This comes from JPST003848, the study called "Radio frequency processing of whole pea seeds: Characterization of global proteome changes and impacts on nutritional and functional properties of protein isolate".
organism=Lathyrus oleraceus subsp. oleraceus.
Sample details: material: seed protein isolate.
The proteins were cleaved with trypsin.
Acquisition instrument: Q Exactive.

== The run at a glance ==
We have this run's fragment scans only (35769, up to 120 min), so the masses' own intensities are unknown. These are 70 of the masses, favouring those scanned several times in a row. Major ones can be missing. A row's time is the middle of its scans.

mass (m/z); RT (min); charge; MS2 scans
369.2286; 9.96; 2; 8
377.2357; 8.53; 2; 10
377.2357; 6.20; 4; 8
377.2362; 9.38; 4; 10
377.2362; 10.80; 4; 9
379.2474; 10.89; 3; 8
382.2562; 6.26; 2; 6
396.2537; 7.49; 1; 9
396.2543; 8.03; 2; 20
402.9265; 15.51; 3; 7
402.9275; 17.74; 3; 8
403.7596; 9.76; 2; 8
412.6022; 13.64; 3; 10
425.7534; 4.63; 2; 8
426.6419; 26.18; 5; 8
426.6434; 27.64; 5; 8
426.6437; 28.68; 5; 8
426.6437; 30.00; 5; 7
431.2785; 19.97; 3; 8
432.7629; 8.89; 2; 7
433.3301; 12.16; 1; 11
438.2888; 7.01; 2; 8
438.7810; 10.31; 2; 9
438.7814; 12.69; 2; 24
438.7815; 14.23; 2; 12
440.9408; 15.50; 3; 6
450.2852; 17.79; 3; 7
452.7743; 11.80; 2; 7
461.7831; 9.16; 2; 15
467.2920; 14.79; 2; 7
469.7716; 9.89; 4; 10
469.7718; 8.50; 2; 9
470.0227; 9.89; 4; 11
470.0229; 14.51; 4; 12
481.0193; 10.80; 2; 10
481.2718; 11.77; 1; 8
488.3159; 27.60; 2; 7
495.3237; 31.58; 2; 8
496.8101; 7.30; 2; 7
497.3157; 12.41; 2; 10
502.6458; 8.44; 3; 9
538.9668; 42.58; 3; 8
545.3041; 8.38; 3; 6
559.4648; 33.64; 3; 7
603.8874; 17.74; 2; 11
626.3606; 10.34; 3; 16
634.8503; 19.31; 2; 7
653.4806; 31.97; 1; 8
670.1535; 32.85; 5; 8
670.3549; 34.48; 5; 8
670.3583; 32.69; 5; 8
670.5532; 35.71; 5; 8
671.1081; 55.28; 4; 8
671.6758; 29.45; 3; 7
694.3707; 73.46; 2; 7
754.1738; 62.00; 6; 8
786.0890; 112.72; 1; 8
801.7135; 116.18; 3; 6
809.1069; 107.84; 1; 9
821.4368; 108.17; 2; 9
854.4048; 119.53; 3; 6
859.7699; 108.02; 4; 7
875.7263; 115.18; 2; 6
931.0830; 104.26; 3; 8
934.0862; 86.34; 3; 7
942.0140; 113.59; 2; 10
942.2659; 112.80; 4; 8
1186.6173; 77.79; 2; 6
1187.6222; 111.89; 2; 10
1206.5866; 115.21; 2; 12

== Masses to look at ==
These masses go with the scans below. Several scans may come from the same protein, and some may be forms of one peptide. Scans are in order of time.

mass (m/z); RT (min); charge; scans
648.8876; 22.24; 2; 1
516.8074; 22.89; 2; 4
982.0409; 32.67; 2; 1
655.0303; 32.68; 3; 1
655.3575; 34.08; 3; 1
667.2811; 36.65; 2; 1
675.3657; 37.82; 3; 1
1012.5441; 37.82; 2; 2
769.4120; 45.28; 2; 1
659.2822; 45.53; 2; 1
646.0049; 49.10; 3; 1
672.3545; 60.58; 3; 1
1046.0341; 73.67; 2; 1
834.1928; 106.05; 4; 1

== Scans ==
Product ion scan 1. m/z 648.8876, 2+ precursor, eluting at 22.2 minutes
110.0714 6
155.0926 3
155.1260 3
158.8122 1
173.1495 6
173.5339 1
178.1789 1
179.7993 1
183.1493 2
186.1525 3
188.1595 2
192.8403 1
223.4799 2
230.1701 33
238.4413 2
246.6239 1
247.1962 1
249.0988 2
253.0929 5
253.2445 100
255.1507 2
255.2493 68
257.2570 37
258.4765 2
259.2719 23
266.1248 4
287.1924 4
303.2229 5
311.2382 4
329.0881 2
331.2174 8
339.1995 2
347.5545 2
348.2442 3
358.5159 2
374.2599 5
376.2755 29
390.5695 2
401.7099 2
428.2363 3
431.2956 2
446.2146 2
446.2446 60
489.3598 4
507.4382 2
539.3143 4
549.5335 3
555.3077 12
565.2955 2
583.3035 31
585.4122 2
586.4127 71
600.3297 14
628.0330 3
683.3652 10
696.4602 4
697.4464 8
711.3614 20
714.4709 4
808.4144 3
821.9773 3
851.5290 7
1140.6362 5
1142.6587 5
Interpretation: (tmt)-TDHQPIK(tmt) (0.98)
Source protein: Small ribosomal subunit protein uS2 (KIW84_031094, A0A9D4XPP7)
Ions assigned: 110.0714 (Imm-H) | 230.1701 (whole tag) | 253.0929 (int. DH) | 266.1248 (int. HQ) | 303.2229 (a1) | 331.2174 (b1) | 339.1995 (int. QPI) | 376.2755 (y1) | 428.2363 (b2-H2O) | 446.2446 (b2) | 489.3598 (y2) | 555.3077 (a3) | 565.2955 (b3-H2O) | 583.3035 (b3) | 586.4127 (y3) | 683.3652 (a4) | 696.4602 (y4-H2O) | 697.4464 (y4-NH3) | 711.3614 (b4) | 714.4709 (y4) | 808.4144 (b5) | 851.5290 (y5)

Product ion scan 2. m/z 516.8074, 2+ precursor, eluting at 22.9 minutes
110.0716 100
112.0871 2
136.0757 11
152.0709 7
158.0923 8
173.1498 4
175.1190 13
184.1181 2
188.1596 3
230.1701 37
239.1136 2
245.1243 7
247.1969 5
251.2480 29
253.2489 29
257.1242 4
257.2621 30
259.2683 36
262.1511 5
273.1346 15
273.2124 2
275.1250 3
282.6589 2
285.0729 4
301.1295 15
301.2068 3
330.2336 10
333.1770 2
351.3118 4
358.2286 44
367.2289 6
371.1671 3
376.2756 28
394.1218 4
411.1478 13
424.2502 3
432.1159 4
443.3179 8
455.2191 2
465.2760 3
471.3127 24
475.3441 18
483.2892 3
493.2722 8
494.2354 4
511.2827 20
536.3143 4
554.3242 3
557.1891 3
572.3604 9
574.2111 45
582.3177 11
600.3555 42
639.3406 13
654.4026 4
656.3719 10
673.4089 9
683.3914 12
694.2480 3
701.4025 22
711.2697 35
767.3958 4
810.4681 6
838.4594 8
Interpretation: unassigned

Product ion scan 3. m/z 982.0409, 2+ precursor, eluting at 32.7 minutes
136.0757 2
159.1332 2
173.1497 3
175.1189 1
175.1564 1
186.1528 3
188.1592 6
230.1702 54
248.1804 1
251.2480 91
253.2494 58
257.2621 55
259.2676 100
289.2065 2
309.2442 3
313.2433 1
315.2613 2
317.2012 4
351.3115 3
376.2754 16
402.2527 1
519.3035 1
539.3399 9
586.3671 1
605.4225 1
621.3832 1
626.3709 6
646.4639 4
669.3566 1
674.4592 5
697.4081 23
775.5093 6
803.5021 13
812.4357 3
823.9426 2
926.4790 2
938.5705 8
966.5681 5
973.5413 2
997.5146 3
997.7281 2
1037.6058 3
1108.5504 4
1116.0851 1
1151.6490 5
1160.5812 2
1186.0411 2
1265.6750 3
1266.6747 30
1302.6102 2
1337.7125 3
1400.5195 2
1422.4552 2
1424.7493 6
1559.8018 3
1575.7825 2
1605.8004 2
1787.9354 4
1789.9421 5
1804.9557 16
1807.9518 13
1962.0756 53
Interpretation: (tmt)-SK(tmt)EYANDASYK(tmt) (0.99)
Source protein: Uncharacterized protein (KIW84_040763, A0A9D5AKI1)
Ions assigned: 136.0757 (Imm-Y) | 230.1702 (whole tag) | 289.2065 (a1) | 317.2012 (b1) | 376.2754 (y1) | 519.3035 (b5(2+)) | 539.3399 (y2) | 626.3709 (y3) | 646.4639 (a2) | 669.3566 (b8(2+)) | 674.4592 (b2) | 697.4081 (y4) | 775.5093 (a3) | 803.5021 (b3) | 812.4357 (y5) | 823.9426 (y10(2+)) | 926.4790 (y6) | 938.5705 (a4) | 966.5681 (b4) | 997.5146 (y7) | 1037.6058 (b5) | 1151.6490 (b6) | 1160.5812 (y8) | 1266.6747 (b7) | 1337.7125 (b8) | 1424.7493 (b9)

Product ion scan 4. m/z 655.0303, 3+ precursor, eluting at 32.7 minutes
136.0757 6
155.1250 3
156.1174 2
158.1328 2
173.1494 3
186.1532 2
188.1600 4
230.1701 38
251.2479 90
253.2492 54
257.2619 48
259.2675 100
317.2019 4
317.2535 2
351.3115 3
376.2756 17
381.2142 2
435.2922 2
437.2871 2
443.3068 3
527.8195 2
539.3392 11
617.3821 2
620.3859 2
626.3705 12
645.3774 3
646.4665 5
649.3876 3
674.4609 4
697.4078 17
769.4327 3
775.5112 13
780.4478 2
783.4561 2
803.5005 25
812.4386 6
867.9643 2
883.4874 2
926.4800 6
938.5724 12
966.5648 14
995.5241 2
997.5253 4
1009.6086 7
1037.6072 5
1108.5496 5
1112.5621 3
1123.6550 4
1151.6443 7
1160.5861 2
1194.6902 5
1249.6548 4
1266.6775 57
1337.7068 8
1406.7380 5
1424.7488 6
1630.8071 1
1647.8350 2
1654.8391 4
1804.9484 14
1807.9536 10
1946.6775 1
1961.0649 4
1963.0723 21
The same neutral mass as scan 3, in a different charge state and at about the same time. Shared peaks include scan 3's y1, y2, y3, y4, y5, y6, y7 and y8.
Interpretation: (tmt)-SK(tmt)EYANDASYK(tmt) (0.99)
Source protein: Uncharacterized protein (KIW84_040763, A0A9D5AKI1)
Ions assigned: 136.0757 (Imm-Y) | 230.1701 (whole tag) | 317.2019 (b1) | 376.2756 (y1) | 539.3392 (y2) | 626.3705 (y3) | 646.4665 (a2) | 674.4609 (b2) | 697.4078 (y4) | 775.5112 (a3) | 803.5005 (b3) | 812.4386 (y5) | 926.4800 (y6) | 938.5724 (a4) | 966.5648 (b4) | 997.5253 (y7) | 1009.6086 (a5) | 1037.6072 (b5) | 1123.6550 (a6) | 1151.6443 (b6) | 1160.5861 (y8) | 1249.6548 (b7-NH3) | 1266.6775 (b7) | 1337.7068 (b8) | 1406.7380 (b9-H2O) | 1424.7488 (b9) | 1963.0723 (precursor)

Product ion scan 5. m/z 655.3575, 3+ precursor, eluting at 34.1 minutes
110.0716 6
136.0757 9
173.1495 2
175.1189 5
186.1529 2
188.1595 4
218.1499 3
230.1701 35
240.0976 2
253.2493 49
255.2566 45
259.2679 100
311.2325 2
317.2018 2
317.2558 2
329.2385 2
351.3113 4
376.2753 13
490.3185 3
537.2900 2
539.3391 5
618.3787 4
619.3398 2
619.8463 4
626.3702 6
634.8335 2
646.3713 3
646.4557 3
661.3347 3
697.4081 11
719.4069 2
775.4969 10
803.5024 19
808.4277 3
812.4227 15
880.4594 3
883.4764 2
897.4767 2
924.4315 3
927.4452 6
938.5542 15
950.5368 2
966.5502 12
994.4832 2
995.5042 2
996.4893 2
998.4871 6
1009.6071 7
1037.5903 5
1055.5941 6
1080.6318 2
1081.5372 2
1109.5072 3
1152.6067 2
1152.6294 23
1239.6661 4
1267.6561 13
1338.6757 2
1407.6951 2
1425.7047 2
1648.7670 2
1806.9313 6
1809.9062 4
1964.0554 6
Relative to scan 4, the neutral mass is about 0.98 Da heavier. Shared peaks include scan 4's b1, b3, y1, y2, y3 and y4. Moved by the same mass: scan 4's b6 to 1152.6294, b7 to 1267.6561.
Interpretation: (tmt)-SK(tmt)EYAN(deam)DASYK(tmt) (0.99)
Source protein: Uncharacterized protein (KIW84_040763, A0A9D5AKI1)
Ions assigned: 136.0757 (Imm-Y) | 230.1701 (whole tag) | 317.2018 (b1) | 376.2753 (y1) | 539.3391 (y2) | 626.3702 (y3) | 661.3347 (b8-NH3(2+)) | 697.4081 (y4) | 803.5024 (b3) | 1152.6294 (b6) | 1239.6661 (a7) | 1267.6561 (b7) | 1964.0554 (precursor)

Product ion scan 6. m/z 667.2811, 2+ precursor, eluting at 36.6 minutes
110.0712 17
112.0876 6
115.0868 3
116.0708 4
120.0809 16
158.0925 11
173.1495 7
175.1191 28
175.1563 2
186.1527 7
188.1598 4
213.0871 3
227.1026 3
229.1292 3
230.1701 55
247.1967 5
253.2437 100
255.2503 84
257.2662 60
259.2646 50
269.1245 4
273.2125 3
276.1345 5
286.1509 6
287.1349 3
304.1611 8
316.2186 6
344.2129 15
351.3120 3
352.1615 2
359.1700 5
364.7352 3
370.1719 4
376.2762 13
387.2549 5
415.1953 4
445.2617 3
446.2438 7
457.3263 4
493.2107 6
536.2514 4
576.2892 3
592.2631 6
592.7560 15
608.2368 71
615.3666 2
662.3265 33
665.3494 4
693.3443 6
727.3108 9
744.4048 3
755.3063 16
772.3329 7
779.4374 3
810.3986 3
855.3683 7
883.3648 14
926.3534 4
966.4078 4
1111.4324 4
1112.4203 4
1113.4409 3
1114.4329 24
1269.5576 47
Interpretation: [+229.1629]-NC[+45.9877]DFQM[+15.9949]ER (0.90)
Source protein: Small ribosomal subunit protein uS2 (KIW84_031094, A0A9D4XPP7)
Ions assigned: 112.0876 (Imm-R-NH3) | 120.0809 (Imm-F) | 158.0925 (y1-NH3) | 175.1191 (y1) | 230.1701 (whole tag) | 286.1509 (y2-H2O) | 287.1349 (y2-NH3) | 304.1611 (y2) | 316.2186 (a1) | 344.2129 (b1) | 493.2107 (b2) | 608.2368 (b3) | 662.3265 (y5-CH4SO) | 727.3108 (a4) | 755.3063 (b4) | 855.3683 (a5) | 883.3648 (b5) | 926.3534 (y7-CH4SO) | 966.4078 (b6-CH4SO)

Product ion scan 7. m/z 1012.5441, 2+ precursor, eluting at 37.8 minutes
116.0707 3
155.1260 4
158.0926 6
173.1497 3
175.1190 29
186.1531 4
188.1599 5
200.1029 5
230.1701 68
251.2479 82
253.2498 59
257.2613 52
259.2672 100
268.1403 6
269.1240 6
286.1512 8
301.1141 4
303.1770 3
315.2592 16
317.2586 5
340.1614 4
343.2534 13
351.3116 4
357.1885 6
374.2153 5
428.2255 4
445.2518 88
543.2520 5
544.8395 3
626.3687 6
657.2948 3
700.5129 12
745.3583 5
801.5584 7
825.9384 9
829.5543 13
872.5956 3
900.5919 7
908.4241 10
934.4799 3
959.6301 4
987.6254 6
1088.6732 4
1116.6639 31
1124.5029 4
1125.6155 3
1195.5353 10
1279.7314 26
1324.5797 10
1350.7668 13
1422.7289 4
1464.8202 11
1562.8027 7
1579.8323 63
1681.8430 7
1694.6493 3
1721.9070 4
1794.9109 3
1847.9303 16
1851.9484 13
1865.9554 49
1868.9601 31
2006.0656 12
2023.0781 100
Interpretation: (tmt)-IK(tmt)EASEYANDAAQR (0.99)
Source protein: Uncharacterized protein (KIW84_040763, A0A9D5AKI1)
Ions assigned: 158.0926 (y1-NH3) | 175.1190 (y1) | 230.1701 (whole tag) | 286.1512 (y2-NH3) | 301.1141 (int. AND) | 303.1770 (y2) | 315.2592 (a1) | 343.2534 (b1) | 357.1885 (y3-NH3) | 374.2153 (y3) | 428.2255 (y4-NH3) | 445.2518 (y4) | 543.2520 (y5-NH3) | 657.2948 (y6-NH3) | 700.5129 (b2) | 745.3583 (y7) | 801.5584 (a3) | 825.9384 (b11(2+)) | 829.5543 (b3) | 872.5956 (a4) | 900.5919 (b4) | 908.4241 (y8) | 959.6301 (a5) | 987.6254 (b5) | 1088.6732 (a6) | 1116.6639 (b6) | 1124.5029 (y10) | 1195.5353 (y11) | 1279.7314 (b7) | 1324.5797 (y12) | 1350.7668 (b8) | 1464.8202 (b9) | 1562.8027 (b10-NH3) | 1579.8323 (b10) | 1681.8430 (y13) | 1721.9070 (b12)

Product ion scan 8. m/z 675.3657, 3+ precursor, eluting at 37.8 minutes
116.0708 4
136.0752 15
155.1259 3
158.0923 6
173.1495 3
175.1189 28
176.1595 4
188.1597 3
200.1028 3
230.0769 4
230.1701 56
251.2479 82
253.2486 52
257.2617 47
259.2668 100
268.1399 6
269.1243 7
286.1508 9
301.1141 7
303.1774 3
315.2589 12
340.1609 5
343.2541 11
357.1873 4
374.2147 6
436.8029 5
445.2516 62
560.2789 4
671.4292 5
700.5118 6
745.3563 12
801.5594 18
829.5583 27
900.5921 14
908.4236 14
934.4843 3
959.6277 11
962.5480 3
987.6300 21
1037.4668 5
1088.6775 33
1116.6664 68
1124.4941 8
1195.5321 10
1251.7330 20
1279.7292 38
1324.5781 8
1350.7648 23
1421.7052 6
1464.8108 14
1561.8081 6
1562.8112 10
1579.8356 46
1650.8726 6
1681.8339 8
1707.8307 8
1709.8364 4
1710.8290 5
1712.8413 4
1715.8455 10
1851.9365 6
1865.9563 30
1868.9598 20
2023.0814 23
Same neutral mass as scan 7, at another charge and at about the same time. Shared peaks include scan 7's y3, y4, y7, y8, y10, y11, y12 and y13.
Interpretation: (tmt)-IK(tmt)EASEYANDAAQR (0.99)
Source protein: Uncharacterized protein (KIW84_040763, A0A9D5AKI1)
Ions assigned: 136.0752 (Imm-Y) | 158.0923 (y1-NH3) | 175.1189 (y1) | 200.1028 (int. AQ) | 230.0769 (int. ND) | 230.1701 (whole tag) | 286.1508 (y2-NH3) | 301.1141 (int. AND) | 303.1774 (y2) | 315.2589 (a1) | 343.2541 (b1) | 357.1873 (y3-NH3) | 374.2147 (y3) | 445.2516 (y4) | 560.2789 (y5) | 700.5118 (b2) | 745.3563 (y7) | 801.5594 (a3) | 829.5583 (b3) | 900.5921 (b4) | 908.4236 (y8) | 959.6277 (a5) | 987.6300 (b5) | 1037.4668 (y9) | 1088.6775 (a6) | 1116.6664 (b6) | 1124.4941 (y10) | 1195.5321 (y11) | 1251.7330 (a7) | 1279.7292 (b7) | 1324.5781 (y12) | 1350.7648 (b8) | 1464.8108 (b9) | 1562.8112 (b10-NH3) | 1579.8356 (b10) | 1650.8726 (b11) | 1681.8339 (y13)

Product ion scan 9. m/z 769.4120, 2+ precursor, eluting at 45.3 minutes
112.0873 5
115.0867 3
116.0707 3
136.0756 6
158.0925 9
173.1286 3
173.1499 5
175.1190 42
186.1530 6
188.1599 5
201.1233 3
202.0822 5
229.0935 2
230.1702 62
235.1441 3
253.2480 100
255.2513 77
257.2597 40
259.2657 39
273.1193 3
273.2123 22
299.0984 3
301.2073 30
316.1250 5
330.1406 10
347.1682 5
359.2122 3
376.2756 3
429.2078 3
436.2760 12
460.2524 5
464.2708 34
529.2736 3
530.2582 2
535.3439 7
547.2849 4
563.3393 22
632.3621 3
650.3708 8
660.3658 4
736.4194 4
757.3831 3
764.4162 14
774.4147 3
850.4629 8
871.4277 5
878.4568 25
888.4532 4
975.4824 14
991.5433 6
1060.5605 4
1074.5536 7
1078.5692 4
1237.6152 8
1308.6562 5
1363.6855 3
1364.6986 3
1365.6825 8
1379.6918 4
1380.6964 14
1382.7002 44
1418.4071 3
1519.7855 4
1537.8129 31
Interpretation: (tmt)-AYVSNNLSLGDR (0.99)
Source protein: Eukaryotic translation initiation factor 3 subunit F (KIW84_053718, A0A9D4WTV4)
Ions assigned: 112.0873 (Imm-R-NH3) | 136.0756 (Imm-Y) | 158.0925 (y1-NH3) | 175.1190 (y1) | 230.1702 (whole tag) | 273.1193 (y2-NH3) | 273.2123 (a1) | 301.2073 (b1) | 316.1250 (int. SNN) | 330.1406 (y3-NH3) | 347.1682 (y3) | 429.2078 (int. SNNL) | 436.2760 (a2) | 460.2524 (y4) | 464.2708 (b2) | 529.2736 (y5-H2O) | 530.2582 (y5-NH3) | 535.3439 (a3) | 547.2849 (y5) | 563.3393 (b3) | 632.3621 (b4-H2O) | 650.3708 (b4) | 660.3658 (y6) | 736.4194 (a5) | 757.3831 (y7-NH3) | 764.4162 (b5) | 774.4147 (y7) | 850.4629 (a6) | 871.4277 (y8-NH3) | 878.4568 (b6) | 888.4532 (y8) | 975.4824 (y9) | 991.5433 (b7) | 1060.5605 (b8-H2O) | 1074.5536 (y10) | 1078.5692 (b8) | 1237.6152 (y11) | 1537.8129 (precursor)

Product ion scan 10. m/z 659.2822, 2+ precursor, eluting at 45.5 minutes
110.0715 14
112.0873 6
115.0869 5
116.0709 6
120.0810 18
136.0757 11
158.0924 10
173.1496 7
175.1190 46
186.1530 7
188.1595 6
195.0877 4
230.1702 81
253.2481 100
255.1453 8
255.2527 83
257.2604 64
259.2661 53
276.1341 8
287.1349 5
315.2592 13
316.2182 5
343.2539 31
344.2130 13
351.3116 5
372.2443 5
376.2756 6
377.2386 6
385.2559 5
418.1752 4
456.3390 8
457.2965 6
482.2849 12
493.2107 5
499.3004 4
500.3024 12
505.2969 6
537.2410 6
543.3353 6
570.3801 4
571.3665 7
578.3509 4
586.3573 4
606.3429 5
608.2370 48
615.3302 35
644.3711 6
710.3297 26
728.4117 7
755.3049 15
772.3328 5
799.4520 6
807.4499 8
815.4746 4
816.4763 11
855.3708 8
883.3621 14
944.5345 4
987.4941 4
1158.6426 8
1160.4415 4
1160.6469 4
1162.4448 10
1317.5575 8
Against scan 6, the neutral mass is about 16.00 Da lighter. Recurring here: that scan's b1, b2, b3, b4, b5 and y1.
Interpretation: [+229.1629]-NC[+45.9877]DFQMER (0.90)
Source protein: Small ribosomal subunit protein uS2 (KIW84_031094, A0A9D4XPP7)
Ions assigned: 112.0873 (Imm-R-NH3) | 120.0810 (Imm-F) | 158.0924 (y1-NH3) | 175.1190 (y1) | 230.1702 (whole tag) | 287.1349 (y2-NH3) | 316.2182 (a1) | 344.2130 (b1) | 418.1752 (y3-NH3) | 493.2107 (b2) | 608.2370 (b3) | 710.3297 (y5) | 755.3049 (b4) | 855.3708 (a5) | 883.3621 (b5) | 1317.5575 (precursor)
Probable co-eluting peptide: (tmt)-AAQDIAAADLPSTHPIR/3 at m/z 659.36, with 372.2443 (b2) | 385.2559 (y3) | 500.3024 (b3) | 615.3302 (b4) | 728.4117 (b5) | 799.4520 (b6) | 807.4499 (y7)

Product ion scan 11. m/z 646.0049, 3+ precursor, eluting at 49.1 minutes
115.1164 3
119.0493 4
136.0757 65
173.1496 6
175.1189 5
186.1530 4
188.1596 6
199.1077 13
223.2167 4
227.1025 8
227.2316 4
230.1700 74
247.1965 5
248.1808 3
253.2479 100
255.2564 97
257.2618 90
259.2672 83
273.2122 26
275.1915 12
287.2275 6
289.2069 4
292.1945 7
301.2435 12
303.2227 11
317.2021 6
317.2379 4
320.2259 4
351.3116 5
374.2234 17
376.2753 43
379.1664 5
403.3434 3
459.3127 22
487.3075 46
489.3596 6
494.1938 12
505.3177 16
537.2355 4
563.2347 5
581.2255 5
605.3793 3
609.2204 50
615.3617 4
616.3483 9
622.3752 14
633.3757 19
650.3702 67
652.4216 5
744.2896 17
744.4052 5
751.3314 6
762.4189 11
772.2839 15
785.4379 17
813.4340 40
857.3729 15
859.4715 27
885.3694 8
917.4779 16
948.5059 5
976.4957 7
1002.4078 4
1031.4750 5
Interpretation: (tmt)-SGIYYYTPEQEK(tmt) (0.90)
Source protein: peptide-methionine (S)-S-oxide reductase (KIW84_054970, A0A9D4WWT4)
Ions assigned: 136.0757 (Imm-Y) | 230.1700 (whole tag) | 289.2069 (a1) | 317.2021 (b1) | 374.2234 (b2) | 376.2753 (y1) | 459.3127 (a3) | 487.3075 (b3) | 505.3177 (y2) | 615.3617 (y3-H2O) | 616.3483 (y3-NH3) | 622.3752 (a4) | 633.3757 (y3) | 650.3702 (b4) | 744.4052 (y4-H2O) | 762.4189 (y4) | 785.4379 (a5) | 813.4340 (b5) | 859.4715 (y5) | 948.5059 (a6) | 976.4957 (b6)

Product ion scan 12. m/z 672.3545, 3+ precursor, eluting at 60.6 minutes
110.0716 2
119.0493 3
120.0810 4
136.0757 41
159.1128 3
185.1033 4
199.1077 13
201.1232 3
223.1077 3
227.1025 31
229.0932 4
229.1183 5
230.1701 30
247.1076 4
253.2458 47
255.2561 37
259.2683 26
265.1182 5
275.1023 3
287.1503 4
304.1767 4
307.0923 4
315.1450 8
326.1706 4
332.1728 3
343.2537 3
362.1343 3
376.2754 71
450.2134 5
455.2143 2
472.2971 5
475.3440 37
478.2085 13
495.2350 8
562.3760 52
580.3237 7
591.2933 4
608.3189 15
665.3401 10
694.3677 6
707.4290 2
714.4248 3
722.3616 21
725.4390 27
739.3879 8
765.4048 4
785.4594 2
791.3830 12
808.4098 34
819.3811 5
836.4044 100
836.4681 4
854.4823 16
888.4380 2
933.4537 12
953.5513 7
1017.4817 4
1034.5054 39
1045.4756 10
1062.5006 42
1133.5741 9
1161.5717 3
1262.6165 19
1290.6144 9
Interpretation: unassigned

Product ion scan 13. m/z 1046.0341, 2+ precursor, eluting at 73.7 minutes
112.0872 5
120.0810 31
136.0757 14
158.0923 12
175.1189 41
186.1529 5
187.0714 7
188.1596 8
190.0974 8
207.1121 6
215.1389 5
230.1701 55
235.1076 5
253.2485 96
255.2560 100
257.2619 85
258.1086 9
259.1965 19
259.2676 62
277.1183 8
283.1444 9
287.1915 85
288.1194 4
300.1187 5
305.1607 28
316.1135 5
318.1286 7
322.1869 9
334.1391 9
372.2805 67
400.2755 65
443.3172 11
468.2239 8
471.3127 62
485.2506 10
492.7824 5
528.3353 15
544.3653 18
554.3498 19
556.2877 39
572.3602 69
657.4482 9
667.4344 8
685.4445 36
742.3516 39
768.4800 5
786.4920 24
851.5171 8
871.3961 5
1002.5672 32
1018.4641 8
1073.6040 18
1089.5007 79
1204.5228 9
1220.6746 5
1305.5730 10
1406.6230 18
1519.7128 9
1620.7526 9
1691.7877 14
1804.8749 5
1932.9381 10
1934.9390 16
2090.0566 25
Interpretation: (tmt)-GIATITTDAFEGEAYFR (0.99)
Source protein: Disease resistance response protein 206 (PI206, P13240)
Ions assigned: 112.0872 (Imm-R-NH3) | 120.0810 (Imm-F) | 136.0757 (Imm-Y) | 158.0923 (y1-NH3) | 175.1189 (y1) | 187.0714 (int. DA) | 207.1121 (int. AY-CO) | 215.1389 (int. TI) | 230.1701 (whole tag) | 235.1076 (int. AY) | 258.1086 (int. GEA) | 259.1965 (a1) | 277.1183 (int. FE) | 287.1915 (b1) | 288.1194 (int. TDA) | 300.1187 (int. TTD-H2O) | 305.1607 (y2-NH3) | 316.1135 (int. EGE) | 318.1286 (int. TTD) | 322.1869 (y2) | 334.1391 (int. DAF) | 372.2805 (a2) | 400.2755 (b2) | 443.3172 (a3) | 468.2239 (y3-NH3) | 471.3127 (b3) | 485.2506 (y3) | 544.3653 (a4) | 554.3498 (b4-H2O) | 556.2877 (y4) | 572.3602 (b4) | 657.4482 (a5) | 667.4344 (b5-H2O) | 685.4445 (b5) | 742.3516 (y6) | 768.4800 (b6-H2O) | 786.4920 (b6) | 871.3961 (y7) | 1002.5672 (b8) | 1018.4641 (y8) | 1073.6040 (b9) | 1089.5007 (y9) | 1204.5228 (y10) | 1220.6746 (b10) | 1305.5730 (y11) | 1406.6230 (y12) | 1519.7128 (y13) | 1620.7526 (y14) | 1691.7877 (y15) | 1804.8749 (y16)

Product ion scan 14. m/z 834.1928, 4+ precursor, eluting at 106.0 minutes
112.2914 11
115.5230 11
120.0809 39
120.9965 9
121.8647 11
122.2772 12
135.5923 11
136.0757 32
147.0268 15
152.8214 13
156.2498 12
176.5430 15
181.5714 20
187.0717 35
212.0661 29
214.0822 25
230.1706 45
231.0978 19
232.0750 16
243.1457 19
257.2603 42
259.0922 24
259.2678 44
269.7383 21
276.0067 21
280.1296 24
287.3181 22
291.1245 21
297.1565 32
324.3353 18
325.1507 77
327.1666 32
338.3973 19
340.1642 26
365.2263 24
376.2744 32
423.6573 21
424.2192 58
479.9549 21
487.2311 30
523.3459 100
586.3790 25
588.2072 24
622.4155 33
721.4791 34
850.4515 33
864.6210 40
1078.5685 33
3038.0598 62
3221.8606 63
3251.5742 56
Interpretation: unassigned

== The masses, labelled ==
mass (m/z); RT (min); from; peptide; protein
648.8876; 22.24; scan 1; (tmt)-TDHQPIK(tmt); Small ribosomal subunit protein uS2 (A0A9D4XPP7)
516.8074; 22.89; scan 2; not assigned; -
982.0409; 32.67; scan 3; (tmt)-SK(tmt)EYANDASYK(tmt); Uncharacterized protein (A0A9D5AKI1)
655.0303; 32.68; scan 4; (tmt)-SK(tmt)EYANDASYK(tmt); Uncharacterized protein (A0A9D5AKI1)
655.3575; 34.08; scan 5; (tmt)-SK(tmt)EYAN(deam)DASYK(tmt); Uncharacterized protein (A0A9D5AKI1)
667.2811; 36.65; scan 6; [+229.1629]-NC[+45.9877]DFQM[+15.9949]ER; Small ribosomal subunit protein uS2 (A0A9D4XPP7)
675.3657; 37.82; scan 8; (tmt)-IK(tmt)EASEYANDAAQR; Uncharacterized protein (A0A9D5AKI1)
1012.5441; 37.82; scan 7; (tmt)-IK(tmt)EASEYANDAAQR; Uncharacterized protein (A0A9D5AKI1)
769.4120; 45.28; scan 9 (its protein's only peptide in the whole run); (tmt)-AYVSNNLSLGDR; Eukaryotic translation initiation factor 3 subunit F (A0A9D4WTV4) (rests on one peptide)
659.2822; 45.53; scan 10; [+229.1629]-NC[+45.9877]DFQMER; Small ribosomal subunit protein uS2 (A0A9D4XPP7)
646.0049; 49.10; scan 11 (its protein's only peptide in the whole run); (tmt)-SGIYYYTPEQEK(tmt); peptide-methionine (S)-S-oxide reductase (A0A9D4WWT4) (rests on one peptide)
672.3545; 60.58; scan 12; not assigned; -
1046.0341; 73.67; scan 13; (tmt)-GIATITTDAFEGEAYFR; PI206
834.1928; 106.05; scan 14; not assigned; -

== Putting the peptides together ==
- Scans 1, 6 and 10: 2 peptides of Small ribosomal subunit protein uS2 (KIW84_031094, A0A9D4XPP7). These scans cover residues 33-40 and 133-139 of its 301 residues.
- Scans 3, 4, 5, 7 and 8: 2 peptides of Uncharacterized protein (KIW84_040763, A0A9D5AKI1). These scans cover residues 381-391 and 400-413 of its 460 residues.